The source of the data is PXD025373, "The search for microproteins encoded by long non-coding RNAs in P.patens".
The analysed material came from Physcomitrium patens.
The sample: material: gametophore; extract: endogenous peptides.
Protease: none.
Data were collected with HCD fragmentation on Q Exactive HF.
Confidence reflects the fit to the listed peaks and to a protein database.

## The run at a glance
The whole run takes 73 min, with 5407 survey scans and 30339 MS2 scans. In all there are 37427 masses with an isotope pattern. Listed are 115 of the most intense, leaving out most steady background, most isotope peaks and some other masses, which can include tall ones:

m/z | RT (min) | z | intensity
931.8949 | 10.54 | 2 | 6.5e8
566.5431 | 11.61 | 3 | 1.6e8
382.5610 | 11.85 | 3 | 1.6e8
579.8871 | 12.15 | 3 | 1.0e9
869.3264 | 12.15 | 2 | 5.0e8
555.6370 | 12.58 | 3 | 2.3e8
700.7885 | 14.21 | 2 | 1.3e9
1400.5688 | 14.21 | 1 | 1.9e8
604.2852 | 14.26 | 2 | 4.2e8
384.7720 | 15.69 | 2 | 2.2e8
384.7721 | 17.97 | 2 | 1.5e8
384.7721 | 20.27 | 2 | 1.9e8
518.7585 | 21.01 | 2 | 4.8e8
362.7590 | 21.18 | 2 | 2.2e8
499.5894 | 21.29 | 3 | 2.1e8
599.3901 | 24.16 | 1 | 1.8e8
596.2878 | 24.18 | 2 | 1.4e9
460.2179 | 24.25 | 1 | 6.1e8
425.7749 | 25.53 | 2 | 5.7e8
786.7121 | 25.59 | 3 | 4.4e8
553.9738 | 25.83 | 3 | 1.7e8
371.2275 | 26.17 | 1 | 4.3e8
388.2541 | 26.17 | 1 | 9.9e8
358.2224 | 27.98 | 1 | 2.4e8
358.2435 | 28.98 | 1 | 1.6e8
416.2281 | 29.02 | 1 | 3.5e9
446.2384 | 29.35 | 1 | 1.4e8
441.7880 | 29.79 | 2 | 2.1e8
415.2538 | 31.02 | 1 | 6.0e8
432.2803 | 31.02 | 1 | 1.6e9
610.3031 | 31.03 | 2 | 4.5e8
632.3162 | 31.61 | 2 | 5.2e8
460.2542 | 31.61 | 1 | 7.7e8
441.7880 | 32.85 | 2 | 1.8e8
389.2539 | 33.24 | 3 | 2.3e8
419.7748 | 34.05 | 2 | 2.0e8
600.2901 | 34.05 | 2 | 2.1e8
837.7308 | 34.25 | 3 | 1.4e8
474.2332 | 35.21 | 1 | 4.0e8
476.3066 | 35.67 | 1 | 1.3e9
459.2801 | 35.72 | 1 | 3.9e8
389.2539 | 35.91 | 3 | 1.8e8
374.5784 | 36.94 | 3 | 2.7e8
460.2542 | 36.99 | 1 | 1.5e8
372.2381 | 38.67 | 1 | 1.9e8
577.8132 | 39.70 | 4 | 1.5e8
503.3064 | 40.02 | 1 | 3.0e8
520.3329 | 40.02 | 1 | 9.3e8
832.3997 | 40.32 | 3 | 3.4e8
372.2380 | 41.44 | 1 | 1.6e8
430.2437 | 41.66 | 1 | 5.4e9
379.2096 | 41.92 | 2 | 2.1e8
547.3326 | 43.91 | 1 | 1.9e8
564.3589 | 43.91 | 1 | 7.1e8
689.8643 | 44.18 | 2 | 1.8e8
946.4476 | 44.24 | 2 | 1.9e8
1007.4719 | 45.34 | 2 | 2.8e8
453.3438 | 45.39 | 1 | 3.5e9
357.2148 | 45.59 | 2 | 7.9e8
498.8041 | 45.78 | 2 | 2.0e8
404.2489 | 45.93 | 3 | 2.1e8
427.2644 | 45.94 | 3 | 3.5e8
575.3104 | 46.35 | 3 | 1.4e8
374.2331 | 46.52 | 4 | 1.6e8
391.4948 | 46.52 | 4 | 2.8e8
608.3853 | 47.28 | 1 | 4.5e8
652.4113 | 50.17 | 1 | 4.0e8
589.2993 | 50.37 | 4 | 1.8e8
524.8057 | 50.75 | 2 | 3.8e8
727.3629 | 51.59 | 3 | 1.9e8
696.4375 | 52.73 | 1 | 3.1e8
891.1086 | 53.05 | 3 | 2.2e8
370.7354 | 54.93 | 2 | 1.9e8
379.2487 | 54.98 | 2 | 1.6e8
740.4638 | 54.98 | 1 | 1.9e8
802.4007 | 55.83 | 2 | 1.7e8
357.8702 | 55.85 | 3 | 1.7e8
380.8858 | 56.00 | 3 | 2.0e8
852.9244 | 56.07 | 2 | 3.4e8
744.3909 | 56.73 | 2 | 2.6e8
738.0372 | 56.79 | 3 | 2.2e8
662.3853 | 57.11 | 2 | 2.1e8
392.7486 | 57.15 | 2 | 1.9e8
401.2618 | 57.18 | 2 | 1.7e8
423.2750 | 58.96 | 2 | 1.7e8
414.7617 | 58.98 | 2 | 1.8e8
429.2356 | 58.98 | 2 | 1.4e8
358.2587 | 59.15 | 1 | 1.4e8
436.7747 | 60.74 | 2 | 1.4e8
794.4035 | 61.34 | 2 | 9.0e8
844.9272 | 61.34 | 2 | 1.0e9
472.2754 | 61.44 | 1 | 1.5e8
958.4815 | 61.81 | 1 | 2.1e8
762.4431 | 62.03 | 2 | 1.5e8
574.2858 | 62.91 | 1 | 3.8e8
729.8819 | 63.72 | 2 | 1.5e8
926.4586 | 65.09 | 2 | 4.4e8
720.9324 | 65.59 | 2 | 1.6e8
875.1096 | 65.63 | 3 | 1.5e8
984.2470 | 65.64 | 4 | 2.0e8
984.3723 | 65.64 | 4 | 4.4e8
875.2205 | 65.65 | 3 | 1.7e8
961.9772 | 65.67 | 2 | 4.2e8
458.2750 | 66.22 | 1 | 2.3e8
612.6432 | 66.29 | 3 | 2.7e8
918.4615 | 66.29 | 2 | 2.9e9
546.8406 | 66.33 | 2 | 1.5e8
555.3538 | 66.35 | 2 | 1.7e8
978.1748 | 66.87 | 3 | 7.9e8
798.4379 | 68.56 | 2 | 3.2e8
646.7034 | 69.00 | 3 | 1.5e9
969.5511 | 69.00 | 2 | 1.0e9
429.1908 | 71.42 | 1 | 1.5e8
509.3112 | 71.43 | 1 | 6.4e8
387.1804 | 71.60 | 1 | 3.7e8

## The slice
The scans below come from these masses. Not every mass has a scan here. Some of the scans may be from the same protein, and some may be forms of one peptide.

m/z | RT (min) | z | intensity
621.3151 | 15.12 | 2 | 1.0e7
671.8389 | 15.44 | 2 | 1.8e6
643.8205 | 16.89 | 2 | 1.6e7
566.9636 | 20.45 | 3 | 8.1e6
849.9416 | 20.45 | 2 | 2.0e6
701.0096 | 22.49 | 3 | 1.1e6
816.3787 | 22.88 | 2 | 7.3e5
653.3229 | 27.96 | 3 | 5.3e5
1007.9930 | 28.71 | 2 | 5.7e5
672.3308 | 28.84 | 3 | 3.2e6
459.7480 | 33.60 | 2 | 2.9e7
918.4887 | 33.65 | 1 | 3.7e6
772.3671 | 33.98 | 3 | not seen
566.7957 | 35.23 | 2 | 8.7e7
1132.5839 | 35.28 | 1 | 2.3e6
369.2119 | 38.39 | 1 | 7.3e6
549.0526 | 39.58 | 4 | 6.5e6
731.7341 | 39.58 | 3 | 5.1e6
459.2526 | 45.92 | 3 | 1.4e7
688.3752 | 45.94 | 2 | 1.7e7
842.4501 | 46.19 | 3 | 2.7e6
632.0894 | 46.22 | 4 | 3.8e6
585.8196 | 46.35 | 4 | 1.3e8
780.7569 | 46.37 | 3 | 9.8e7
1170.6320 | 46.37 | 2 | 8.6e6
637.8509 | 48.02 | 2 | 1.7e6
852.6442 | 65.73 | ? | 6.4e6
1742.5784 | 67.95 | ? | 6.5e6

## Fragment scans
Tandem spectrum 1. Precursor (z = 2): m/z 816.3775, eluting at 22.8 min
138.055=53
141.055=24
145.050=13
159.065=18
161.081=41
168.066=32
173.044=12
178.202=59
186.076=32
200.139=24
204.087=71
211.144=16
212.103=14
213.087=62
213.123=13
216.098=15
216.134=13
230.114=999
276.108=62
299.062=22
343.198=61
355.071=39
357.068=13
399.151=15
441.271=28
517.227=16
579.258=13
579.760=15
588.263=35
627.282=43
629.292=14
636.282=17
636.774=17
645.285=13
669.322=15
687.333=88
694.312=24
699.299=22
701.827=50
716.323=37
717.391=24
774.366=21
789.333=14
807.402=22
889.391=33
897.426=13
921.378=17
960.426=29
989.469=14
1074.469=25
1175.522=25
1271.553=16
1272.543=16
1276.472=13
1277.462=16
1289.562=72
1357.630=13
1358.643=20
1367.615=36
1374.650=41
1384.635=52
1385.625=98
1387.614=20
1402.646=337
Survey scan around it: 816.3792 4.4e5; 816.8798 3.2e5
Leading candidate: SKADDAVSDANTNLPN (confidence 99%)
Source protein: Uncharacterized protein (LOC112272658, A0A2K1IX92)
Ions assigned: y2 at 230.114 | b14 at 1402.646 | b14-NH3 at 1385.625 | b7 at 687.333 | b13 at 1289.562 | y2-NH3 at 213.087 | y3 at 343.198 | b14-H2O at 1384.635 | b14 2+ at 701.827 | a14 at 1374.650 | b6 at 588.263 | b9 at 889.391 | b10 at 960.426 | b12 at 1175.522 | b11 at 1074.469 | int. KA at 200.139 | b8 at 774.366 | b13-NH3 2+ at 636.774 | b13-H2O 2+ at 636.282 | int. LP at 211.144 | b13-NH3 at 1272.543 | b5 at 517.227 | b13-H2O at 1271.553 | b12-H2O 2+ isotope at 579.760 | b7-H2O at 669.322 | int. NT at 216.098 | y2-H2O at 212.103 | b2 at 216.134 | b12-H2O 2+ at 579.258 | b13 2+ at 645.285

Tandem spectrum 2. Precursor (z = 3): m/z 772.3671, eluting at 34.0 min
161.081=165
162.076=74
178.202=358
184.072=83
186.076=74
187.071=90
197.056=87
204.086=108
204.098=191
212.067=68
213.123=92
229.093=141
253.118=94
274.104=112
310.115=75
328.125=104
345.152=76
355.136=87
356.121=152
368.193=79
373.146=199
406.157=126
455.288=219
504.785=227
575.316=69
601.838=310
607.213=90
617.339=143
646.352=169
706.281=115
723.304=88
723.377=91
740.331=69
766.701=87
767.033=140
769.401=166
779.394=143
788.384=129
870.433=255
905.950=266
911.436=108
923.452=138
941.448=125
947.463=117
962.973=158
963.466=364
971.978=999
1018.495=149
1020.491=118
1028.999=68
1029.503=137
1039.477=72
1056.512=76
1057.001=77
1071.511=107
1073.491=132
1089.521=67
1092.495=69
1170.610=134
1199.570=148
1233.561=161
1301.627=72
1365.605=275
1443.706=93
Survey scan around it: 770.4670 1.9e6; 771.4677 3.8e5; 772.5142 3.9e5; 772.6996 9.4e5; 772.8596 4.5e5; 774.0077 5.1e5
Leading candidate: GSNNPGNVAANVKSKADDAVSDAN (confidence 90%)
Source protein: Uncharacterized protein (LOC112272658, A0A2K1IX92)
Ions assigned: y20 2+ at 971.978 | y20-NH3 2+ at 963.466 | b19 2+ at 905.950 | b4 at 373.146 | y2 at 204.098 | y20-H2O 2+ at 962.973 | b4-NH3 at 356.121 | int. NN at 229.093 | precursor-NH3 3+ isotope at 767.033 | y19 2+ at 923.452 | y21 2+ isotope at 1029.503 | y16 2+ at 788.384 | y4 at 406.157 | y21-NH3 2+ at 1020.491 | int. SDA at 274.104 | y2-NH3 at 187.071 | b8-NH3 at 723.304 | precursor-NH3 3+ at 766.701 | b4-H2O at 355.136 | int. PGNV at 368.193 | b22 2+ at 1056.512 | a4 at 345.152 | y13-H2O at 1301.627 | b8 at 740.331 | y11 at 1092.495 | y21 2+ at 1028.999

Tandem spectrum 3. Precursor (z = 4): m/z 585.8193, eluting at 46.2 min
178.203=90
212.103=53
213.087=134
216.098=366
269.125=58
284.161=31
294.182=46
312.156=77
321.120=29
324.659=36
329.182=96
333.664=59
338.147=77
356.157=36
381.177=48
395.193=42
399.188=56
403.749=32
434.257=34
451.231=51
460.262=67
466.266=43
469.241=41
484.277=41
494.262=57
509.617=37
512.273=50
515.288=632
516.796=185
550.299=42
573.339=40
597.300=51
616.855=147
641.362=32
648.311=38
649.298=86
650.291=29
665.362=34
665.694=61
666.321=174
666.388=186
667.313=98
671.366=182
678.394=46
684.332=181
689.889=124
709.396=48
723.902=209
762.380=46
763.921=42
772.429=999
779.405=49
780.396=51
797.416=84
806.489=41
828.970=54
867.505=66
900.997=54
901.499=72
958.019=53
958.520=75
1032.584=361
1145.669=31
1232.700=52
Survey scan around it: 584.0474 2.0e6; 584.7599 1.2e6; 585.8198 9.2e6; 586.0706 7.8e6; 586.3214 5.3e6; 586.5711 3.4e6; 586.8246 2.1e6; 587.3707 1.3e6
Leading candidate: TNLPNGSLPDVSLPEKKAGQKF (confidence 99%)
Source protein: Uncharacterized protein (LOC112272658, A0A2K1IX92)
Ions assigned: y14 2+ at 772.429 | y14 3+ at 515.288 | b2 at 216.098 | y9 at 1032.584 | y13 2+ at 723.902 | y12 2+ at 666.388 | y9 2+ at 516.796 | y19 3+ at 671.366 | b7 at 684.332 | b7-H2O at 666.321 | y11 2+ at 616.855 | int. PD at 213.087 | b3 at 329.182 | b8 at 797.416 | b3-NH3 at 312.156 | y18 2+ isotope at 958.520 | y17 2+ isotope at 901.499 | int. PNG at 269.125 | int. PDVS at 399.188 | y17 2+ at 900.997 | y15 2+ at 828.970 | int. PN at 212.103 | y18 2+ at 958.019 | y11 at 1232.700 | b6 at 597.300 | b8-NH3 at 780.396 | int. PDVSL at 512.273 | b8-H2O at 779.405 | y6 at 678.394 | y2 at 294.182 | y14-NH3 2+ at 763.921 | y5 at 550.299 | int. PNGSL at 469.241 | y7 at 806.489 | y10 2+ at 573.339 | int. PNGS at 356.157 | y7 2+ at 403.749 | y10 at 1145.669

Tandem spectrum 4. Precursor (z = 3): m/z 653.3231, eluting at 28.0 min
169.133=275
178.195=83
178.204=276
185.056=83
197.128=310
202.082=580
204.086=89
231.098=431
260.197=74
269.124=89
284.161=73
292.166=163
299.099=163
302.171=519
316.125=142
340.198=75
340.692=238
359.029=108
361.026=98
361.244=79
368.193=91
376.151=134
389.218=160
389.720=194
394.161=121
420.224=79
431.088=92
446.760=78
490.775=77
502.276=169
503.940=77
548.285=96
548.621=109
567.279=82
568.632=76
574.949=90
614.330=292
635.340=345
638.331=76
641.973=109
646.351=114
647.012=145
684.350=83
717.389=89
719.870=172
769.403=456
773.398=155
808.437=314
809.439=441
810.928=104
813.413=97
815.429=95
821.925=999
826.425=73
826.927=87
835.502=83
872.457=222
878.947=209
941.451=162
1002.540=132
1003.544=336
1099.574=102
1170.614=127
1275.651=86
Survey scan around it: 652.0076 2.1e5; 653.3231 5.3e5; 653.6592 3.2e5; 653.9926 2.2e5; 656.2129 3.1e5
Leading candidate: SNNPGNVAANVKSKADDAVS (confidence 60%); or something unlisted (confidence 40%)
Source protein: Uncharacterized protein (LOC112272658, A0A2K1IX92), if the peptide is right
Ions assigned: y17 2+ at 821.925 | b2 at 202.082 | y18 2+ at 878.947 | b3-NH3 at 299.099 | y16 2+ at 773.398 | b3 at 316.125 | y17 3+ isotope at 548.621 | y17-NH3 2+ at 813.413 | y17 3+ at 548.285 | int. PGNV at 368.193 | int. NPG at 269.124 | y13 at 1275.651 | b2-NH3 at 185.056 | y13 2+ at 638.331

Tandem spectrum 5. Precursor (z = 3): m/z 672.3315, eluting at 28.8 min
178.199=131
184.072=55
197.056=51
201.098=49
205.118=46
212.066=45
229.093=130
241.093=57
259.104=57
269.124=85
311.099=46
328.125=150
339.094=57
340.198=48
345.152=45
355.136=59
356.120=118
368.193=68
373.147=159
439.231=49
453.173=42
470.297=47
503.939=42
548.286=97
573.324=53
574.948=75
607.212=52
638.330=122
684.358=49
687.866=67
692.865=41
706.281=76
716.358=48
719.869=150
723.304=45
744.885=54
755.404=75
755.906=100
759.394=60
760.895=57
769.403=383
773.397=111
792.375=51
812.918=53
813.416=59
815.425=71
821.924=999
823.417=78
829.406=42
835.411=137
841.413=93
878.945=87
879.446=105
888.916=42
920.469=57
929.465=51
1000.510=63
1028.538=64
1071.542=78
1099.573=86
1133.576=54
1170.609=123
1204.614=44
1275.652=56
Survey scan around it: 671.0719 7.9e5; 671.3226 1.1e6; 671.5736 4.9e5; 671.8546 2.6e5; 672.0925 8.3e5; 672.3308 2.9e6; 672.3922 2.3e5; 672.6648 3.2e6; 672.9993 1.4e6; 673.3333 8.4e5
Compared with scan 2, the neutral mass is about 300.11 Da lighter. Recurring here: that scan's b4. Moved by the same mass, divided by the ion's charge: that scan's y11 to 792.375 (y8 here), y16 2+ to 638.330 (y13 2+ here), y19 2+ to 773.397 (y16 2+ here), y20 2+ to 821.924 (y17 2+ here), y21 2+ to 878.945 (y18 2+ here).
Leading candidate: GSNNPGNVAANVKSKADDAVS (confidence 99%)
Source protein: Uncharacterized protein (LOC112272658, A0A2K1IX92)
Ions assigned: y17 2+ at 821.924 | b4 at 373.147 | b15 2+ at 719.869 | int. NN at 229.093 | y13 2+ at 638.330 | b4-NH3 at 356.120 | y16 2+ at 773.397 | y18 2+ isotope at 879.446 | y18 2+ at 878.945 | int. NPG at 269.124 | int. PGNV at 368.193 | y14 2+ at 687.866 | y17-NH3 2+ at 813.416 | b4-H2O at 355.136 | b3-H2O at 241.093 | y9 at 920.469 | b3 at 259.104 | y13 at 1275.652 | y15 2+ at 744.885 | y11 at 1133.576 | y8 at 792.375 | int. NN-CO at 201.098 | int. PGNVA at 439.231 | y2 at 205.118 | a4 at 345.152 | b8-NH3 at 723.304 | y12 at 1204.614 | b5-NH3 at 453.173

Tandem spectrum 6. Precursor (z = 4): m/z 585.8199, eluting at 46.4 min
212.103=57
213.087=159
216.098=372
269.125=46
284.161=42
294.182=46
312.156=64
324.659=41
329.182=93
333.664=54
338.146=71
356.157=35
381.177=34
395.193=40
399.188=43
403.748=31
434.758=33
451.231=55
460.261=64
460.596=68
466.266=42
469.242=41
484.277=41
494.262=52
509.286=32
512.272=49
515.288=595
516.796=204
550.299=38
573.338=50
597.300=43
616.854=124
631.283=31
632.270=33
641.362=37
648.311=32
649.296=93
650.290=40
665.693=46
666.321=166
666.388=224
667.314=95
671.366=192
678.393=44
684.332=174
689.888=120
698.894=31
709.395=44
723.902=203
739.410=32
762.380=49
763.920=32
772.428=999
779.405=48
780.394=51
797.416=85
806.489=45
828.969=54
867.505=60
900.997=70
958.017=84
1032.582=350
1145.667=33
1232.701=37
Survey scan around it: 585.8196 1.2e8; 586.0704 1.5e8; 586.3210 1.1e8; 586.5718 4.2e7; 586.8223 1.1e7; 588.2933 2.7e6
The same precursor as scan 3 and at about the same time. Recurring here: scan 3's y12 2+, y13 2+, y14 2+, y14 3+, y15 2+, y17 2+, y18 2+ and y19 3+.
Leading candidate: TNLPNGSLPDVSLPEKKAGQKF (confidence 99%)
Source protein: Uncharacterized protein (LOC112272658, A0A2K1IX92)
Ions assigned: y14 2+ at 772.428 | y14 3+ at 515.288 | b2 at 216.098 | y9 at 1032.582 | y12 2+ at 666.388 | y9 2+ at 516.796 | y13 2+ at 723.902 | y19 3+ at 671.366 | b7 at 684.332 | b7-H2O at 666.321 | int. PD at 213.087 | y11 2+ at 616.854 | b3 at 329.182 | b8 at 797.416 | y18 2+ at 958.017 | y17 2+ at 900.997 | b3-NH3 at 312.156 | int. PN at 212.103 | y15 2+ at 828.969 | b8-NH3 at 780.394 | y10 2+ at 573.338 | int. PDVSL at 512.272 | b8-H2O at 779.405 | y2 at 294.182 | int. PNG at 269.125 | y7 at 806.489 | y6 at 678.393 | b6 at 597.300 | int. PDVS at 399.188 | int. PNGSL at 469.242 | y5 at 550.299 | y11 at 1232.701 | int. PNGS at 356.157 | y10 at 1145.667 | y14-NH3 2+ at 763.920 | y7 2+ at 403.748

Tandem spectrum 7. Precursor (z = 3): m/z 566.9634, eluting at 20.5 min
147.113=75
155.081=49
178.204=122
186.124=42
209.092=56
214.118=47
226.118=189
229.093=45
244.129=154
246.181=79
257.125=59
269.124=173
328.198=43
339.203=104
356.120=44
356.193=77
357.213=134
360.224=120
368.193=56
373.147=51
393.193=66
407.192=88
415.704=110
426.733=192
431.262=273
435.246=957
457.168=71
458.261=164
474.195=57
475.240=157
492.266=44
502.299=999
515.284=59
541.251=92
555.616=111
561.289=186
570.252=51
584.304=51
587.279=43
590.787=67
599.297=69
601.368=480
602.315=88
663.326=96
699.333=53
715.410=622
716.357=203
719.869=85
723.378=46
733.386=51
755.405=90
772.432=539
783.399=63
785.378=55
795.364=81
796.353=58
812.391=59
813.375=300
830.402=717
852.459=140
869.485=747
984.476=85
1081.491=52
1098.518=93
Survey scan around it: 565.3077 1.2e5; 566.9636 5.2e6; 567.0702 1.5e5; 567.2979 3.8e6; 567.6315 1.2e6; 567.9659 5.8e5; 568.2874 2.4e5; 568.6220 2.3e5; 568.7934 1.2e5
Leading candidate: DKLTGSNNPGNVAANVK (confidence 99%)
Source protein: Uncharacterized protein (LOC112272658, A0A2K1IX92)
Ions assigned: y5 at 502.299 | y9 2+ at 435.246 | y9 at 869.485 | b8 at 830.402 | y7 at 715.410 | y8 at 772.432 | y6 at 601.368 | b8-NH3 at 813.375 | y4 at 431.262 | b7 at 716.357 | y9-NH3 2+ at 426.733 | b2-H2O at 226.118 | precursor-NH3 3+ at 561.289 | int. NPG at 269.124 | b4 at 458.261 | b2 at 244.129 | y9-NH3 at 852.459 | b3 at 357.213 | y3 at 360.224 | b8 2+ at 415.704 | b3-H2O at 339.203 | y14-NH3 2+ at 663.326 | b11 at 1098.518 | b11-NH3 2+ at 541.251 | y8-NH3 at 755.405 | b6 at 602.315 | b8-NH3 2+ at 407.192 | y15-NH3 2+ at 719.869 | b10 at 984.476 | y2 at 246.181 | int. NVAA at 356.193 | y1 at 147.113 | b12 2+ at 599.297 | b12-NH3 2+ at 590.787 | b8-H2O at 812.391 | b5 at 515.284 | int. AAN at 257.125 | int. PGNV at 368.193 | b7-NH3 at 699.333 | b11-NH3 at 1081.491 | int. GSNN at 373.147 | b6-H2O at 584.304 | int. PG at 155.081 | int. NV at 214.118 | int. NN at 229.093 | y10 2+ at 492.266 | int. NV-CO at 186.124

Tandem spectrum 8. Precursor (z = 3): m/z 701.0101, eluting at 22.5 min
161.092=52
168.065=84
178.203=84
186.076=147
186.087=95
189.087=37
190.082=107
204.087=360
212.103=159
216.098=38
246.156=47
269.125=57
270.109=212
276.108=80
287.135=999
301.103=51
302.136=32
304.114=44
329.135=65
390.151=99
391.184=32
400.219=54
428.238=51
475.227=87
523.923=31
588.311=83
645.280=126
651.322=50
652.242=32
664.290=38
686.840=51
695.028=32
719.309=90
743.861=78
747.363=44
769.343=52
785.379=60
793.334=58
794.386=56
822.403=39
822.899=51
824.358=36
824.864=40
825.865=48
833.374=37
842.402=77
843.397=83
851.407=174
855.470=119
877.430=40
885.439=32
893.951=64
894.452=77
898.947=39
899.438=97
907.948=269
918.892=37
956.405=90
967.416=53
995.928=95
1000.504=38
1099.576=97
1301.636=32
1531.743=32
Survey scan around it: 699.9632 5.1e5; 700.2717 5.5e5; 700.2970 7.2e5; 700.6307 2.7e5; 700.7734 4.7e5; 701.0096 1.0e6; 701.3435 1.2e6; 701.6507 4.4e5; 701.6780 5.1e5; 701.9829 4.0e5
Leading candidate: ANVKSKADDAVSDANTNLPNG (confidence 99%)
Source protein: Uncharacterized protein (LOC112272658, A0A2K1IX92)
Ions assigned: y3 at 287.135 | b18 2+ at 907.948 | y3-NH3 at 270.109 | b17 2+ at 851.407 | int. PN at 212.103 | y2 at 190.082 | b11 at 1099.576 | b18-NH3 2+ at 899.438 | b2 at 186.087 | b15 2+ at 743.861 | b17-H2O 2+ at 842.402 | b16-H2O 2+ at 785.379 | y3-H2O at 269.125 | b16 2+ at 794.386 | y4 at 400.219 | b14 2+ at 686.840 | b13 2+ at 651.322 | b18-H2O 2+ at 898.947 | b10 at 1000.504 | int. NT at 216.098 | int. VSD at 302.136 | b13 at 1301.636

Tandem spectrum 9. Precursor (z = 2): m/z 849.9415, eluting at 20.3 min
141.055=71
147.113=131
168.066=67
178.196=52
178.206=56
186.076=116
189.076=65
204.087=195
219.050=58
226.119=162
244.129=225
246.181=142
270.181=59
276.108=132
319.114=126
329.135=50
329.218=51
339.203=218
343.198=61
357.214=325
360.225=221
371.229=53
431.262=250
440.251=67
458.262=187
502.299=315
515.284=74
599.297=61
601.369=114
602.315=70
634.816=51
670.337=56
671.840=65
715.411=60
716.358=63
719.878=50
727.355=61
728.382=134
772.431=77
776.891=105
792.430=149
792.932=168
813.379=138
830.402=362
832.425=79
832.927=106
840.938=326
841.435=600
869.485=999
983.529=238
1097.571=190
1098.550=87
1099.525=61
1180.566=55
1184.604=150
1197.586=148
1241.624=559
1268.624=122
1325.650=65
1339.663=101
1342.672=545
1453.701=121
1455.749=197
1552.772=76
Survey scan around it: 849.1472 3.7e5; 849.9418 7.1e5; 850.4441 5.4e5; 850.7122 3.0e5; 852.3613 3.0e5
Same neutral mass as scan 7, at another charge and at about the same time. Shared peaks include that scan's y2, y3, y4, y5, y6, y7, y8 and y9.
Leading candidate: DKLTGSNNPGNVAANVK (confidence 99%)
Source protein: Uncharacterized protein (LOC112272658, A0A2K1IX92)
Ions assigned: y9 at 869.485 | precursor-NH3 2+ at 841.435 | y13 at 1241.624 | y14 at 1342.672 | b8 at 830.402 | precursor-H2O 2+ at 840.938 | b3 at 357.214 | y5 at 502.299 | y4 at 431.262 | y10 at 983.529 | b2 at 244.129 | y3 at 360.225 | b3-H2O at 339.203 | y15 at 1455.749 | y11 at 1097.571 | b4 at 458.262 | y16 2+ isotope at 792.932 | b2-H2O at 226.119 | y12 at 1184.604 | y16 2+ at 792.430 | b12 at 1197.586 | y2 at 246.181 | b8-NH3 at 813.379 | y15 2+ at 728.382 | y1 at 147.113 | b13 at 1268.624 | b15 at 1453.701 | y6 at 601.369 | b16 2+ at 776.891 | b14 at 1339.663 | y8 at 772.431 | b16 at 1552.772 | b5 at 515.284 | b6 at 602.315 | b4-H2O at 440.251 | y14 2+ at 671.840 | y14-NH3 at 1325.650 | b7 at 716.358 | b12 2+ at 599.297 | y3-NH3 at 343.198 | b15 2+ at 727.355 | y7 at 715.411 | b14 2+ at 670.337 | b12-NH3 at 1180.566 | a3 at 329.218 | b13 2+ at 634.816

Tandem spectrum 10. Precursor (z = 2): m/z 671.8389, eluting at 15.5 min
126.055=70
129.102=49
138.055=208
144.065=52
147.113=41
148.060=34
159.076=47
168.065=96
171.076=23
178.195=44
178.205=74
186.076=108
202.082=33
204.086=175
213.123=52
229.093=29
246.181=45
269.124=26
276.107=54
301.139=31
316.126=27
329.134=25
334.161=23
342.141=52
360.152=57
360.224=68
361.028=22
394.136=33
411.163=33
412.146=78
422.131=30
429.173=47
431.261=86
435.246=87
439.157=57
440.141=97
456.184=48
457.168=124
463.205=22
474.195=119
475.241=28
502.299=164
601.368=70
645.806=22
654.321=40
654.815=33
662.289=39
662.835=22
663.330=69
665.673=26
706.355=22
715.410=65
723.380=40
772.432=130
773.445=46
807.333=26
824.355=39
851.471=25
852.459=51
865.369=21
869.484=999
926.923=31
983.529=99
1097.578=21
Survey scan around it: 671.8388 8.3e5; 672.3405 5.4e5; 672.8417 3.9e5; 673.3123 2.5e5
Compared with scan 7, the neutral mass is about 356.21 Da lighter. Shared peaks include that scan's y3, y4, y5, y6, y7, y8, y9 and y9 2+. Shifted by that mass: scan 7's b5 to 159.076 (b2 here), b7 to 360.152 (b4 here), b8 to 474.195 (b5 here).
Leading candidate: TGSNNPGNVAANVK (confidence 99%)
Source protein: Uncharacterized protein (LOC112272658, A0A2K1IX92)
Ions assigned: y9 at 869.484 | y5 at 502.299 | y8 at 772.432 | b5-NH3 at 457.168 | b5 at 474.195 | y10 at 983.529 | y9 2+ at 435.246 | y4 at 431.261 | y6 at 601.368 | precursor-NH3 2+ at 663.330 | y3 at 360.224 | y7 at 715.410 | b4 at 360.152 | b4-H2O at 342.141 | y9-NH3 at 852.459 | y1-H2O at 129.102 | b5-H2O at 456.184 | b2 at 159.076 | y2 at 246.181 | y1 at 147.113 | b9-NH3 at 824.355 | int. SN at 202.082 | int. NN at 229.093 | int. SNN at 316.126 | int. NPG at 269.124 | precursor-H2O 2+ at 662.835 | y11 at 1097.578

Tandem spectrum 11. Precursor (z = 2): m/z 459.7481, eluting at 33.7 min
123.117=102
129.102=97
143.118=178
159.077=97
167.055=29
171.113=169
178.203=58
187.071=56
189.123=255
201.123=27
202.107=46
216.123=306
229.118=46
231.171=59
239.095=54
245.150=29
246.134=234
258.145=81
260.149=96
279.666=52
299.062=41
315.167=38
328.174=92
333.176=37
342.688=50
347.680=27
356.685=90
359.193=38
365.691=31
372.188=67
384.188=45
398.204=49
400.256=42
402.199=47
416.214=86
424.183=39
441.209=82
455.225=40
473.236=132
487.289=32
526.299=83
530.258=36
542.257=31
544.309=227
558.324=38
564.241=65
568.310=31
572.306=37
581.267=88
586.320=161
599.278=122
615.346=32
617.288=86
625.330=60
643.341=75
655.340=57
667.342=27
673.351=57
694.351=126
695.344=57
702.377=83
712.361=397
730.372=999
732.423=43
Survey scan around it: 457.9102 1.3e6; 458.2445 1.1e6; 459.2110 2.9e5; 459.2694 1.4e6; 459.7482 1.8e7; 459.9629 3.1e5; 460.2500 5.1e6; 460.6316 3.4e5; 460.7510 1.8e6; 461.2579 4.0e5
Leading candidate: DAKSALSGLG (confidence 95%)
Source protein: Uncharacterized protein (LOC112272658, A0A2K1IX92)
Ions assigned: b8 at 730.372 | b8-H2O at 712.361 | y2 at 189.123 | y2-H2O at 171.113 | b6 at 586.320 | b5 at 473.236 | a2 at 159.077 | b7-H2O 2+ at 328.174 | b8-H2O 2+ at 356.685 | a8 at 702.377 | int. LSG at 258.145 | b7-H2O at 655.340 | b7 at 673.351 | b2 at 187.071 | b4 at 402.199 | b4-H2O at 384.188 | y8 at 732.423 | int. KSAL at 400.256 | b5-H2O at 455.225 | int. SALS at 359.193 | b3 at 315.167 | a6 at 558.324 | y4 at 333.176 | b6-H2O at 568.310 | b8 2+ at 365.691 | int. LS at 201.123

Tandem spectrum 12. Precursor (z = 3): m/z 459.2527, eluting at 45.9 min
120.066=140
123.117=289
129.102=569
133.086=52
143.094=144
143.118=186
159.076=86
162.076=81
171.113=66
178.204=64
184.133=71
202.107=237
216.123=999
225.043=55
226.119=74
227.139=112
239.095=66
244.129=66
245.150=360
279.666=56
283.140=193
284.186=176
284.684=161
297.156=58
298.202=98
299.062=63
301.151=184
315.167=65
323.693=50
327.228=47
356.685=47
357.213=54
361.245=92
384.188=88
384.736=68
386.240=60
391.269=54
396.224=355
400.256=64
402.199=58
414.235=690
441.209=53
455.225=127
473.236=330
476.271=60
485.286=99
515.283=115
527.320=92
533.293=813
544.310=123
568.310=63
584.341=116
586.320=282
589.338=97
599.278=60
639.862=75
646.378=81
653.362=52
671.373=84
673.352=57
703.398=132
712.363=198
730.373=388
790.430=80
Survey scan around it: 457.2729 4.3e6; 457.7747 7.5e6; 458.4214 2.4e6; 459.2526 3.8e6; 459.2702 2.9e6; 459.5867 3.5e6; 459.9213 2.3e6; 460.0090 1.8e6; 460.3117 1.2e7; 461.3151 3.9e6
Compared with scan 11, the neutral mass is about 457.25 Da heavier. The peaks in common include that scan's b3, b4, b5, b6, b7 and b8. Shifted by that mass: that scan's y2 to 646.378 (y6 here), y4 to 790.430 (y8 here).
Leading candidate: DAKSALSGLGDKLT (confidence 98%)
Source protein: Uncharacterized protein (LOC112272658, A0A2K1IX92)
Ions assigned: y5 at 533.293 | int. LGDK at 414.235 | b8 at 730.373 | b5 at 473.236 | b6 at 586.320 | b8-H2O at 712.363 | int. GDK at 301.151 | y1 at 120.066 | y7 at 703.398 | b5-H2O at 455.225 | y5-H2O at 515.283 | y3 at 361.245 | b4-H2O at 384.188 | a2 at 159.076 | y6 at 646.378 | y8 at 790.430 | b3 at 315.167 | int. KSAL at 400.256 | b6-H2O at 568.310 | y4 at 476.271 | b3-H2O at 297.156 | b4 at 402.199 | b7 at 673.352 | int. DKL at 357.213 | y6 2+ at 323.693 | b8-H2O 2+ at 356.685

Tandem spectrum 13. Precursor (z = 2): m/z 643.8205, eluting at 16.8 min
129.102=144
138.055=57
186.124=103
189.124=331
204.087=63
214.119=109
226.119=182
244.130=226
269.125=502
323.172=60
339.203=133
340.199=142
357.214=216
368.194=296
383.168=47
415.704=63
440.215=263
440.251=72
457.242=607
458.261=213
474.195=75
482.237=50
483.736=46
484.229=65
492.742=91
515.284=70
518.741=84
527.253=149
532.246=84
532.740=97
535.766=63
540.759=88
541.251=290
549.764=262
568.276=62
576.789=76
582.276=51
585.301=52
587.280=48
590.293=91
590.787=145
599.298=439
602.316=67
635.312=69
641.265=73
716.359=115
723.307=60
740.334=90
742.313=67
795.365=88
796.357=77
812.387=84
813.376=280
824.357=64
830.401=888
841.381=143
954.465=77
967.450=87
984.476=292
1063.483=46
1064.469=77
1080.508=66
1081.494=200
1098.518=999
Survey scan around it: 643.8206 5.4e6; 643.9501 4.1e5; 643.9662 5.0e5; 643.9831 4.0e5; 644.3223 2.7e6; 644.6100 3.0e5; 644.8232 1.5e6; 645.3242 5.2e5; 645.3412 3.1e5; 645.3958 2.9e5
Compared with scan 7, the neutral mass is about 412.24 Da lighter. Recurring here: scan 7's b5, b6, b7, b8, b8 2+, b10, b11 and b12 2+. Moved by the same mass: scan 7's y6 to 189.124 (y2 here), y9 to 457.242 (y5 here).
Leading candidate: DKLTGSNNPGNVA (confidence 99%)
Source protein: Uncharacterized protein (LOC112272658, A0A2K1IX92)
Ions assigned: b11 at 1098.518 | b8 at 830.401 | y5 at 457.242 | int. NPG at 269.125 | b12 2+ at 599.298 | y2 at 189.124 | int. PGNV at 368.194 | b10 at 984.476 | b11-NH3 2+ at 541.251 | b8-NH3 at 813.376 | y5-NH3 at 440.215 | b11 2+ at 549.764 | b2 at 244.130 | b3 at 357.214 | b4 at 458.261 | b11-NH3 at 1081.494 | b2-H2O at 226.119 | b12-NH3 2+ at 590.787 | b3-H2O at 339.203 | b7 at 716.359 | int. NV at 214.119 | int. NV-CO at 186.124 | b12-H2O 2+ at 590.293 | b10 2+ at 492.742 | b11-H2O 2+ at 540.759 | b10-NH3 at 967.450 | b8-H2O at 812.387 | b4-H2O at 440.251 | b5 at 515.284 | precursor-NH3 2+ at 635.312 | b6 at 602.316 | b11-H2O at 1080.508 | b10-NH3 2+ at 484.229 | b8 2+ at 415.704 | int. NNPG at 383.168 | b10-H2O 2+ at 483.736

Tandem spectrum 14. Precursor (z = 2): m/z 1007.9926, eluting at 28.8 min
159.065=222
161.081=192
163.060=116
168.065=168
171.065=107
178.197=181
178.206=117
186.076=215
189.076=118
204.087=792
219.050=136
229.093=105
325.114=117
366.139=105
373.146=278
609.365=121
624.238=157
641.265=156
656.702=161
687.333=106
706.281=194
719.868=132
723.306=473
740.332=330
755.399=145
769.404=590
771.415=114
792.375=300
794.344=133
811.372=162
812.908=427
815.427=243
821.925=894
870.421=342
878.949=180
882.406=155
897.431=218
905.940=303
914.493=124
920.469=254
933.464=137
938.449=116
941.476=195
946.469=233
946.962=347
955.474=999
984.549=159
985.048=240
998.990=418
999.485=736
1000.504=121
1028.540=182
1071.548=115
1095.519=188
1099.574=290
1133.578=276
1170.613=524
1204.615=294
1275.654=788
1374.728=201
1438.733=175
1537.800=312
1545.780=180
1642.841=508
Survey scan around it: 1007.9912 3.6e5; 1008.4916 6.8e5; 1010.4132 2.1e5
The same neutral mass as scan 5, at another charge and at about the same time. Shared peaks include scan 5's b15 2+, y8, y9, y11, y12, y13, y17 2+ and y18 2+.
Leading candidate: GSNNPGNVAANVKSKADDAVS (confidence 99%)
Source protein: Uncharacterized protein (LOC112272658, A0A2K1IX92)
Ions assigned: b20 2+ at 955.474 | y17 2+ at 821.925 | y13 at 1275.654 | precursor-NH3 2+ at 999.485 | y17 at 1642.841 | b8-NH3 at 723.306 | b17 2+ at 812.908 | precursor-H2O 2+ at 998.990 | b20-NH3 2+ at 946.962 | b18 2+ at 870.421 | b8 at 740.332 | b19 2+ at 905.940 | y8 at 792.375 | y12 at 1204.615 | b4 at 373.146 | y11 at 1133.578 | y9 at 920.469 | b20-H2O 2+ at 946.469 | b19-NH3 2+ at 897.431 | y14 at 1374.728 | b12 at 1095.519 | y18 2+ at 878.949 | y16 at 1545.780 | b15 at 1438.733 | b9 at 811.372 | b7-NH3 at 624.238 | b7 at 641.265 | b10 at 882.406 | b16 2+ at 755.399 | b9-NH3 at 794.344 | b15 2+ at 719.868 | y7-H2O at 687.333 | int. NN at 229.093

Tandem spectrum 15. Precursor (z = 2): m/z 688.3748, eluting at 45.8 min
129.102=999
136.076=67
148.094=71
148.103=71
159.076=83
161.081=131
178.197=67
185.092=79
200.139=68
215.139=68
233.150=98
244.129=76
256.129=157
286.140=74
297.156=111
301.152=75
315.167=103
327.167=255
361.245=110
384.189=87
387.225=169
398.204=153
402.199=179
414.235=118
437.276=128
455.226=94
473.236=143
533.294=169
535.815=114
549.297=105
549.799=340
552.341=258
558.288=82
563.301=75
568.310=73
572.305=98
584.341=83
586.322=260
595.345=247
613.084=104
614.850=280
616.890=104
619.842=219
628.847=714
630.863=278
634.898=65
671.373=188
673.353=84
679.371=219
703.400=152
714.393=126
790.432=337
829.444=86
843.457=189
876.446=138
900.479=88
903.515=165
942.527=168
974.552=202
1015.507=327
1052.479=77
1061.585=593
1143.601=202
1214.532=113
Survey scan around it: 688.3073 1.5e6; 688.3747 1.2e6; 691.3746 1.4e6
Same neutral mass as scan 12, in a different charge state and at about the same time. The peaks in common include scan 12's b4, b5, b6, b7, y3, y5, y7 and y8.
Leading candidate: DAKSALSGLGDKLT (confidence 99%)
Source protein: Uncharacterized protein (LOC112272658, A0A2K1IX92)
Ions assigned: b13 2+ at 628.847 | y11 at 1061.585 | y8 at 790.432 | b11 at 1015.507 | y13 2+ at 630.863 | b6 at 586.322 | y12 2+ at 595.345 | precursor-H2O 2+ at 679.371 | b13-H2O 2+ at 619.842 | y10 at 974.552 | b12 at 1143.601 | b9 at 843.457 | b4 at 402.199 | y5 at 533.294 | y9 at 903.515 | y7 at 703.400 | b5 at 473.236 | int. LGDK at 414.235 | b3-H2O at 297.156 | y3 at 361.245 | b3 at 315.167 | y2 at 233.150 | b12 2+ at 572.305 | b5-H2O at 455.226 | b10 at 900.479 | b4-H2O at 384.189 | b7 at 673.353 | a2 at 159.076 | int. DK at 244.129 | int. GDK at 301.152 | b12-H2O 2+ at 563.301 | int. LGD at 286.140 | b6-H2O at 568.310 | y2-H2O at 215.139 | int. AK at 200.139

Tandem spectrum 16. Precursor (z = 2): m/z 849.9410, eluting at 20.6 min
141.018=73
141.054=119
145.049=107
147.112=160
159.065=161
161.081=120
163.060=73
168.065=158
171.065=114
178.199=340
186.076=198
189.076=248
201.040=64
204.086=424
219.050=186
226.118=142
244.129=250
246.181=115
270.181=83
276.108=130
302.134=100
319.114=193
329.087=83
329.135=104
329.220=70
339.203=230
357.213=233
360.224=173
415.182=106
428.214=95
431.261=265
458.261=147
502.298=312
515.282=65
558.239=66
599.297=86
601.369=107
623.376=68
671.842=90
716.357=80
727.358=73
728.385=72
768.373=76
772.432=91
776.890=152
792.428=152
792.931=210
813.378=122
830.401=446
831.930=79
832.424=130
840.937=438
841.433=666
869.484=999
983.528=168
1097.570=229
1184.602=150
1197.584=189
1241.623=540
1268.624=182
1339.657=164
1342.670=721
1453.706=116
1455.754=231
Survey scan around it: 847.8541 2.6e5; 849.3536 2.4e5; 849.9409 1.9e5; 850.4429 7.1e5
The same neutral mass as scan 7, at another charge and at about the same time. Recurring here: scan 7's y1, y2, y3, y4, y5, y6, y8 and y9.
Leading candidate: DKLTGSNNPGNVAANVK (confidence 99%)
Source protein: Uncharacterized protein (LOC112272658, A0A2K1IX92)
Ions assigned: y9 at 869.484 | y14 at 1342.670 | precursor-NH3 2+ at 841.433 | y13 at 1241.623 | b8 at 830.401 | precursor-H2O 2+ at 840.937 | y5 at 502.298 | y4 at 431.261 | b2 at 244.129 | b3 at 357.213 | y15 at 1455.754 | b3-H2O at 339.203 | y11 at 1097.570 | y16 2+ isotope at 792.931 | b12 at 1197.584 | b13 at 1268.624 | y3 at 360.224 | y10 at 983.528 | b14 at 1339.657 | y1 at 147.112 | y16 2+ at 792.428 | b16 2+ at 776.890 | y12 at 1184.602 | b4 at 458.261 | b2-H2O at 226.118 | b8-NH3 at 813.378 | b15 at 1453.706 | y2 at 246.181 | y6 at 601.369 | y8 at 772.432 | y14 2+ at 671.842 | b12 2+ at 599.297 | b7 at 716.357 | b16-NH3 2+ at 768.373 | b15 2+ at 727.358 | y15 2+ at 728.385 | a3 at 329.220 | b5 at 515.282

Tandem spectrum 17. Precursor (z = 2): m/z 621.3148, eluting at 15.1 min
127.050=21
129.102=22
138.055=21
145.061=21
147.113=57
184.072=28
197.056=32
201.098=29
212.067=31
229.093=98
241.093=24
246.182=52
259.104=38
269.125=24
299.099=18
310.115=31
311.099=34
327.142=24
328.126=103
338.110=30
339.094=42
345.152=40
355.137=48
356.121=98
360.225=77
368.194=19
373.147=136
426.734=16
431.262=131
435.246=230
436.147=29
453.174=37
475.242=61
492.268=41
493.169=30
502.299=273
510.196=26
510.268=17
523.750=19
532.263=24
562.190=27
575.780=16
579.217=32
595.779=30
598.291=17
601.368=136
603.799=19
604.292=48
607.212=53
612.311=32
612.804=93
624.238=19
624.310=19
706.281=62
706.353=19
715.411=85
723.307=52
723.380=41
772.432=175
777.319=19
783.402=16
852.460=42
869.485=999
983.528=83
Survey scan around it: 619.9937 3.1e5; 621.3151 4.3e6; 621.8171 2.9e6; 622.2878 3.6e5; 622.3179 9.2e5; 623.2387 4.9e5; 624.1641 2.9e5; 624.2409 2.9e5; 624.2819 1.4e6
Compared with scan 10, the neutral mass is about 101.05 Da lighter. Recurring here: scan 10's y4, y5, y6, y7, y8, y9, y9 2+ and y10. Shifted by that mass: scan 10's b4 to 259.104 (b3 here), b5 to 373.147 (b4 here).
Leading candidate: GSNNPGNVAANVK (confidence 99%)
Source protein: Uncharacterized protein (LOC112272658, A0A2K1IX92)
Ions assigned: y9 at 869.485 | y5 at 502.299 | y9 2+ at 435.246 | y8 at 772.432 | b4 at 373.147 | y6 at 601.368 | y4 at 431.262 | b4-NH3 at 356.121 | int. NN at 229.093 | precursor-NH3 2+ at 612.804 | y7 at 715.411 | y10 at 983.528 | y3 at 360.225 | y1 at 147.113 | b8-NH3 at 723.307 | y2 at 246.182 | b4-H2O at 355.137 | y9-NH3 at 852.460 | y10 2+ at 492.268 | a4 at 345.152 | b3 at 259.104 | b5-NH3 at 453.174 | precursor-H2O 2+ at 612.311 | int. NN-CO at 201.098 | b6-NH3 at 510.196 | b3-H2O at 241.093 | int. NPG at 269.125 | y1-H2O at 129.102 | b2-H2O at 127.050 | b2 at 145.061 | b7-NH3 at 624.238 | int. PGNV at 368.194 | int. PGNVAA at 510.268 | y9-NH3 2+ at 426.734

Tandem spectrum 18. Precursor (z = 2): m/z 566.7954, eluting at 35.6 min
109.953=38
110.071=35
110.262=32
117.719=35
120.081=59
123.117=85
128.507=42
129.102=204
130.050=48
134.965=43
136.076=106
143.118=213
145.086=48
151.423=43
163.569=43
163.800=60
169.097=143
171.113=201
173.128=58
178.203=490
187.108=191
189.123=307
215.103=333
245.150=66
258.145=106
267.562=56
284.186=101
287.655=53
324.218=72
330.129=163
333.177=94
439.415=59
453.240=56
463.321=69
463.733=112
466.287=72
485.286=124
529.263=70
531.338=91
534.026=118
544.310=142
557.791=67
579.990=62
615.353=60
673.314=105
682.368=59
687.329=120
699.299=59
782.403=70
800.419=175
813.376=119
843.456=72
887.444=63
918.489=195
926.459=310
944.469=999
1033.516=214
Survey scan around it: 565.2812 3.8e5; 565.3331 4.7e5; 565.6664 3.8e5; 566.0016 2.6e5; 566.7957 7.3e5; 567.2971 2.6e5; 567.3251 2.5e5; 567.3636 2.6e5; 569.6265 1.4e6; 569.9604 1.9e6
Compared with scan 11, this peptide measures about 214.09 Da heavier. Shared peaks include scan 11's y2 and y4. Shifted by that mass: scan 11's b3 to 529.263 (b5 here), b5 to 687.329 (b7 here), b6 to 800.419 (b8 here), b7 to 887.444 (b9 here), b8 to 944.469 (b10 here).
Leading candidate: VDDAKSALSGLG (confidence 99%)
Source protein: Uncharacterized protein (LOC112272658, A0A2K1IX92)
Ions assigned: b10 at 944.469 | b2 at 215.103 | b10-H2O at 926.459 | y2 at 189.123 | y11 at 1033.516 | y2-H2O at 171.113 | y10 at 918.489 | a2 at 187.108 | b8 at 800.419 | b3 at 330.129 | b7 at 687.329 | b10-H2O 2+ at 463.733 | int. LSG at 258.145 | y4 at 333.177 | b5 at 529.263 | b8-H2O at 782.403 | precursor-H2O 2+ at 557.791 | b9 at 887.444

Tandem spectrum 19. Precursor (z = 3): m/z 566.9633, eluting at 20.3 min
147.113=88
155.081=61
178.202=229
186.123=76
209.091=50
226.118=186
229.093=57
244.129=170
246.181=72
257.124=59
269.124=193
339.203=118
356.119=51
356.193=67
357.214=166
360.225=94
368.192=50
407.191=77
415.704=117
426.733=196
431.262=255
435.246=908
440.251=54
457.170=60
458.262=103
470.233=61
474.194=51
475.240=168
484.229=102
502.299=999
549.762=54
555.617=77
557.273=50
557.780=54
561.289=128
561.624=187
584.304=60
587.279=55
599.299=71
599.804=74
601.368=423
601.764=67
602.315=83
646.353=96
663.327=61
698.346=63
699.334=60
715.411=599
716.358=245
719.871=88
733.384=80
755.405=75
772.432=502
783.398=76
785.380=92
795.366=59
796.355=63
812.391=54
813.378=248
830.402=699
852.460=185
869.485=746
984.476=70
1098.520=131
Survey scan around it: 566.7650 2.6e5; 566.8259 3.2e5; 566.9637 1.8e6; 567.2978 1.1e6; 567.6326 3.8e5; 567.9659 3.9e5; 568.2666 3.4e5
The same precursor as scan 7 and at about the same time. Recurring here: that scan's y3, y4, y5, y6, y7, y8, y9 and y9 2+.
Leading candidate: DKLTGSNNPGNVAANVK (confidence 99%)
Source protein: Uncharacterized protein (LOC112272658, A0A2K1IX92)
Ions assigned: y5 at 502.299 | y9 2+ at 435.246 | y9 at 869.485 | b8 at 830.402 | y7 at 715.411 | y8 at 772.432 | y6 at 601.368 | y4 at 431.262 | b8-NH3 at 813.378 | b7 at 716.358 | y9-NH3 2+ at 426.733 | int. NPG at 269.124 | precursor-NH3 3+ isotope at 561.624 | b2-H2O at 226.118 | y9-NH3 at 852.460 | b2 at 244.129 | b3 at 357.214 | b11 at 1098.520 | precursor-NH3 3+ at 561.289 | b3-H2O at 339.203 | b8 2+ at 415.704 | b4 at 458.262 | b10-NH3 2+ at 484.229 | y3 at 360.225 | y15-NH3 2+ at 719.871 | y1 at 147.113 | b6 at 602.315 | b8-NH3 2+ at 407.191 | y8-NH3 at 755.405 | b12 2+ isotope at 599.804 | y2 at 246.181 | b12 2+ at 599.299 | b10 at 984.476 | int. NVAA at 356.193 | b7-H2O at 698.346 | int. PG at 155.081 | y14-NH3 2+ at 663.327 | b7-NH3 at 699.334 | b6-H2O at 584.304 | int. AAN at 257.124 | int. NN at 229.093 | b11 2+ at 549.762 | b4-H2O at 440.251 | b8-H2O at 812.391 | int. PGNV at 368.192

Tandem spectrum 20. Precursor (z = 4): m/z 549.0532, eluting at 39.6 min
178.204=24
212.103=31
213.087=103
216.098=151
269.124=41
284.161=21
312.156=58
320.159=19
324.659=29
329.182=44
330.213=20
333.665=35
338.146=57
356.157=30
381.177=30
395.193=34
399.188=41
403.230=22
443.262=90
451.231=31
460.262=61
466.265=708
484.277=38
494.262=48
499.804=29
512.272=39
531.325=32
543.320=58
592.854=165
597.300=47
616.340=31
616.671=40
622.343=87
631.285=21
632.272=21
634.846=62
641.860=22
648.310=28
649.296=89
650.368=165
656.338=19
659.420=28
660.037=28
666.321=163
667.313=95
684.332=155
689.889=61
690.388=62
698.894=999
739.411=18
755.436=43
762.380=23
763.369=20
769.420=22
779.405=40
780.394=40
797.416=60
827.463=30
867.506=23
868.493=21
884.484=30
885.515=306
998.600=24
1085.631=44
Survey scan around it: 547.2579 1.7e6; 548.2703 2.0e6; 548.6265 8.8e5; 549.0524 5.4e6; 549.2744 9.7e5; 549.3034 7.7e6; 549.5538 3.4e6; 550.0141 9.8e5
Against scan 3, the neutral mass is about 147.06 Da lighter. Shared peaks include that scan's b2, b3, b6, b7 and b8. Shifted by that mass, divided by the ion's charge: that scan's y5 to 403.230 (y4 here), y6 to 531.325 (y5 here), y7 to 659.420 (y6 here), y7 2+ to 330.213 (y6 2+ here), y9 to 885.515 (y8 here).
Leading candidate: TNLPNGSLPDVSLPEKKAGQK (confidence 99%)
Source protein: Uncharacterized protein (LOC112272658, A0A2K1IX92)
Ions assigned: y13 2+ at 698.894 | y13 3+ at 466.265 | y8 at 885.515 | y11 2+ at 592.854 | y12 2+ at 650.368 | b7-H2O at 666.321 | b7 at 684.332 | b2 at 216.098 | int. PD at 213.087 | y8 2+ at 443.262 | y18 3+ at 622.343 | y13-H2O 2+ isotope at 690.388 | y13-H2O 2+ at 689.889 | b8 at 797.416 | b3-NH3 at 312.156 | y10 2+ at 543.320 | b6 at 597.300 | b3 at 329.182 | y10 at 1085.631 | y14 2+ at 755.436 | int. PNG at 269.124 | int. PDVS at 399.188 | b8-NH3 at 780.394 | b8-H2O at 779.405 | int. PDVSL at 512.272 | y5 at 531.325 | int. PN at 212.103 | int. PNGS at 356.157 | y16 2+ at 827.463 | y17 2+ at 884.484 | y9 2+ at 499.804 | y19 3+ at 660.037 | y6 at 659.420 | y9 at 998.600 | y8-H2O at 867.506 | y12-NH3 2+ at 641.860 | y4 at 403.230 | a8 at 769.420 | y8-NH3 at 868.493 | y6 2+ at 330.213 | a7 at 656.338

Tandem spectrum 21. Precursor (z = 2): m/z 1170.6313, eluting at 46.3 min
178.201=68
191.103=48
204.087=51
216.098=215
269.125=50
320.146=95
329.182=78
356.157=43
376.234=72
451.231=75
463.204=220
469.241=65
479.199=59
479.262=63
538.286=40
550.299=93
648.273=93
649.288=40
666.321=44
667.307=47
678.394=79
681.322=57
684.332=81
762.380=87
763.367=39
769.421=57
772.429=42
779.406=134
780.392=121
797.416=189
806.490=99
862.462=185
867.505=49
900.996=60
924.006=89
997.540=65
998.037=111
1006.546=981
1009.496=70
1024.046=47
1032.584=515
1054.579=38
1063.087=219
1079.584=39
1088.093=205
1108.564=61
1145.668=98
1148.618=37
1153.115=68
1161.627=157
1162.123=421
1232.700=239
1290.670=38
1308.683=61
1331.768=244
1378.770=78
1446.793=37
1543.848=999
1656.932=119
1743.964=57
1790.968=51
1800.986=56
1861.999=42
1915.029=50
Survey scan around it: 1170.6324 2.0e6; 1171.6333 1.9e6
The same neutral mass as scan 3, in a different charge state and at about the same time. Shared peaks include that scan's y5, y6, y7, y9, y10, y11, y14 2+ and y17 2+.
Leading candidate: TNLPNGSLPDVSLPEKKAGQKF (confidence 99%)
Source protein: Uncharacterized protein (LOC112272658, A0A2K1IX92)
Ions assigned: y14 at 1543.848 | y19 2+ at 1006.546 | y9 at 1032.584 | precursor-NH3 2+ at 1162.123 | y12 at 1331.768 | y11 at 1232.700 | y20 2+ at 1063.087 | b2 at 216.098 | b21 2+ at 1088.093 | b8 at 797.416 | precursor-H2O 2+ at 1161.627 | b8-H2O at 779.406 | b8-NH3 at 780.392 | y15 at 1656.932 | y19-NH3 2+ at 998.037 | y7 at 806.490 | y10 at 1145.668 | y5 at 550.299 | b7 at 684.332 | y6 at 678.394 | b3 at 329.182 | b10 at 1009.496 | y19-H2O 2+ at 997.540 | int. PNGSL at 469.241 | y4 at 479.262 | b11 at 1108.564 | b13 at 1308.683 | y17 2+ at 900.996 | y16 at 1743.964 | a8 at 769.421 | y17 at 1800.986 | b17 at 1790.968 | y18 at 1915.029 | int. PNG at 269.125 | b7-NH3 at 667.307 | b20 2+ at 1024.046 | b7-H2O at 666.321 | int. PNGS at 356.157 | b18 at 1861.999 | y14 2+ at 772.429 | b21-NH3 2+ at 1079.584 | b13-H2O at 1290.670 | y20-NH3 2+ at 1054.579 | y13 at 1446.793

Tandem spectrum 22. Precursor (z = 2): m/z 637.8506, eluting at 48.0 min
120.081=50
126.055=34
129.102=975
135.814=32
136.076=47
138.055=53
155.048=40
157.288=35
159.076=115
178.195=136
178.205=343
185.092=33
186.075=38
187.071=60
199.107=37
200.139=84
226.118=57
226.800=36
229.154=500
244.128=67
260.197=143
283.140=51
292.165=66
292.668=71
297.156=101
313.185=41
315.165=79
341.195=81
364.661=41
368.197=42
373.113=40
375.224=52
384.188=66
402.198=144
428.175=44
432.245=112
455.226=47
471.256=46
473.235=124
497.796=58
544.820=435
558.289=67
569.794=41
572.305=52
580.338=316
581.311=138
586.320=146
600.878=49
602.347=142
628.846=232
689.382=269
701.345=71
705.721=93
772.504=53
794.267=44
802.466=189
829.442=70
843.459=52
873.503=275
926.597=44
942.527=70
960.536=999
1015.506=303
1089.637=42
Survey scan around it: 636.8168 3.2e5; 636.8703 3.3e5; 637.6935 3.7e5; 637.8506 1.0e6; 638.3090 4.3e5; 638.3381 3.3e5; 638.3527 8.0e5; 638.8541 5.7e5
Compared with scan 15, this peptide measures about 101.05 Da lighter. Recurring here: that scan's b3, b4, b5, b6, b9, b11 and b12 2+. Moved by the same mass: that scan's y3 to 260.197 (y2 here), y5 to 432.245 (y4 here), y7 to 602.347 (y6 here), y8 to 689.382 (y7 here), y9 to 802.466 (y8 here).
Leading candidate: DAKSALSGLGDKL (confidence 99%)
Source protein: Uncharacterized protein (LOC112272658, A0A2K1IX92)
Ions assigned: y10 at 960.536 | y11 2+ at 544.820 | y12 2+ at 580.338 | b11 at 1015.506 | y9 at 873.503 | y7 at 689.382 | precursor-H2O 2+ at 628.846 | y8 at 802.466 | b6 at 586.320 | b4 at 402.198 | y2 at 260.197 | y6 at 602.347 | b5 at 473.235 | a2 at 159.076 | y4 at 432.245 | b3-H2O at 297.156 | int. AK at 200.139 | b3 at 315.165 | y10-H2O at 942.527 | int. DK at 244.128 | b4-H2O at 384.188 | b2 at 187.071 | y3 at 375.224 | b12 2+ at 572.305 | b9 at 843.459 | b5-H2O at 455.226

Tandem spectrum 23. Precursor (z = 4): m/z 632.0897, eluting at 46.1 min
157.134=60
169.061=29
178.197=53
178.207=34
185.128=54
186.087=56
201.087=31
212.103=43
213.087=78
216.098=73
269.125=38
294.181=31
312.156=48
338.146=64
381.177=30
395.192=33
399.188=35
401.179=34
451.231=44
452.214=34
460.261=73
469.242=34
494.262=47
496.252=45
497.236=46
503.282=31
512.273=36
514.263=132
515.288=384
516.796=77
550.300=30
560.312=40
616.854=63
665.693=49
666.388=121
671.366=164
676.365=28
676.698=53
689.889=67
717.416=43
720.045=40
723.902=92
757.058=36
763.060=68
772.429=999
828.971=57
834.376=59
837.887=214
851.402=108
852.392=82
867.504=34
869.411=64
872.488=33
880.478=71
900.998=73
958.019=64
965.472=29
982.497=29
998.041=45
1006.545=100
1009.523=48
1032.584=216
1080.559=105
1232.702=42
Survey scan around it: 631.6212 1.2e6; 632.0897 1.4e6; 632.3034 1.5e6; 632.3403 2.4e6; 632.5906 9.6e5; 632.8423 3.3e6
Compared with scan 6, this peptide measures about 185.08 Da heavier. The peaks in common include that scan's y12 2+, y13 2+, y14 2+, y14 3+, y15 2+, y17 2+, y18 2+ and y19 3+. Moved by the same mass: that scan's b2 to 401.179 (b4 here), b3 to 514.263 (b5 here), b7 to 869.411 (b9 here), b8 to 982.497 (b10 here).
Leading candidate: ANTNLPNGSLPDVSLPEKKAGQKF (confidence 99%)
Source protein: Uncharacterized protein (LOC112272658, A0A2K1IX92)
Ions assigned: y14 2+ at 772.429 | y14 3+ at 515.288 | y9 at 1032.584 | y19 3+ at 671.366 | b5 at 514.263 | y12 2+ at 666.388 | b9-H2O at 851.402 | y19 2+ at 1006.545 | y13 2+ at 723.902 | b9-NH3 at 852.392 | int. PD at 213.087 | y9 2+ at 516.796 | int. NT at 216.098 | y17 2+ at 900.998 | b9 at 869.411 | y18 2+ at 958.019 | y11 2+ at 616.854 | y15 2+ at 828.971 | b2 at 186.087 | int. PDV at 312.156 | b5-NH3 at 497.236 | b5-H2O at 496.252 | y19-NH3 2+ at 998.041 | int. PN at 212.103 | y11 at 1232.702 | b3-H2O at 269.125 | int. PDVSL at 512.273 | int. PDVS at 399.188 | int. PNGSL at 469.242 | b4 at 401.179 | y16 2+ at 872.488 | y2 at 294.181 | y5 at 550.300 | b2-NH3 at 169.061 | b10-NH3 at 965.472 | b10 at 982.497

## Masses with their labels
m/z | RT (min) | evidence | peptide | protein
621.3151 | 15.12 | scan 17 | GSNNPGNVAANVK | Uncharacterized protein (A0A2K1IX92)
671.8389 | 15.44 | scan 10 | TGSNNPGNVAANVK | Uncharacterized protein (A0A2K1IX92)
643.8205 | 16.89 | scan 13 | DKLTGSNNPGNVA | Uncharacterized protein (A0A2K1IX92)
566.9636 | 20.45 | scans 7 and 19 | DKLTGSNNPGNVAANVK | Uncharacterized protein (A0A2K1IX92)
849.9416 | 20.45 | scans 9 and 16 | DKLTGSNNPGNVAANVK | Uncharacterized protein (A0A2K1IX92)
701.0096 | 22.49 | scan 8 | ANVKSKADDAVSDANTNLPNG | Uncharacterized protein (A0A2K1IX92)
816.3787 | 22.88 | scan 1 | SKADDAVSDANTNLPN | Uncharacterized protein (A0A2K1IX92)
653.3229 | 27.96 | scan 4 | SNNPGNVAANVKSKADDAVS (uncertain) | Uncharacterized protein (A0A2K1IX92), if the peptide is right
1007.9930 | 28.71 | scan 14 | GSNNPGNVAANVKSKADDAVS | Uncharacterized protein (A0A2K1IX92)
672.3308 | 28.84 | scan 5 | GSNNPGNVAANVKSKADDAVS | Uncharacterized protein (A0A2K1IX92)
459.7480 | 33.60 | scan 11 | DAKSALSGLG | Uncharacterized protein (A0A2K1IX92)
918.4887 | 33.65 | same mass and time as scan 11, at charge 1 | DAKSALSGLG | Uncharacterized protein (A0A2K1IX92)
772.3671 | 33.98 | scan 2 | GSNNPGNVAANVKSKADDAVSDAN | Uncharacterized protein (A0A2K1IX92)
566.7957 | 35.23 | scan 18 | VDDAKSALSGLG | Uncharacterized protein (A0A2K1IX92)
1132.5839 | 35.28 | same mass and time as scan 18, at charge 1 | VDDAKSALSGLG | Uncharacterized protein (A0A2K1IX92)
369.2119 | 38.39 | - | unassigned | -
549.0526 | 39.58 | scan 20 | TNLPNGSLPDVSLPEKKAGQK | Uncharacterized protein (A0A2K1IX92)
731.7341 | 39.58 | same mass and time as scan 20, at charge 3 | TNLPNGSLPDVSLPEKKAGQK | Uncharacterized protein (A0A2K1IX92)
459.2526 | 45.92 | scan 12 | DAKSALSGLGDKLT | Uncharacterized protein (A0A2K1IX92)
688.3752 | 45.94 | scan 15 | DAKSALSGLGDKLT | Uncharacterized protein (A0A2K1IX92)
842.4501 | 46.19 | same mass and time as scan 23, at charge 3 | ANTNLPNGSLPDVSLPEKKAGQKF | Uncharacterized protein (A0A2K1IX92)
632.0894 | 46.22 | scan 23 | ANTNLPNGSLPDVSLPEKKAGQKF | Uncharacterized protein (A0A2K1IX92)
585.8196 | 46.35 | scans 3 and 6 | TNLPNGSLPDVSLPEKKAGQKF | Uncharacterized protein (A0A2K1IX92)
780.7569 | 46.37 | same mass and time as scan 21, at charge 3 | TNLPNGSLPDVSLPEKKAGQKF | Uncharacterized protein (A0A2K1IX92)
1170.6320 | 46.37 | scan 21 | TNLPNGSLPDVSLPEKKAGQKF | Uncharacterized protein (A0A2K1IX92)
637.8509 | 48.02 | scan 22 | DAKSALSGLGDKL | Uncharacterized protein (A0A2K1IX92)
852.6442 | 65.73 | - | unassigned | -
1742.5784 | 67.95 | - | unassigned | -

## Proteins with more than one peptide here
- Scans 1, 2, 3, 5, 6, 7, 8, 9, 10, 11, 12, 13, 14, 15, 16, 17, 18, 19, 20, 21, 22 and 23: 15 peptides of Uncharacterized protein (LOC112272658, A0A2K1IX92). These scans cover residues 217-278 of its 278 residues. Scan 4 may belong here too.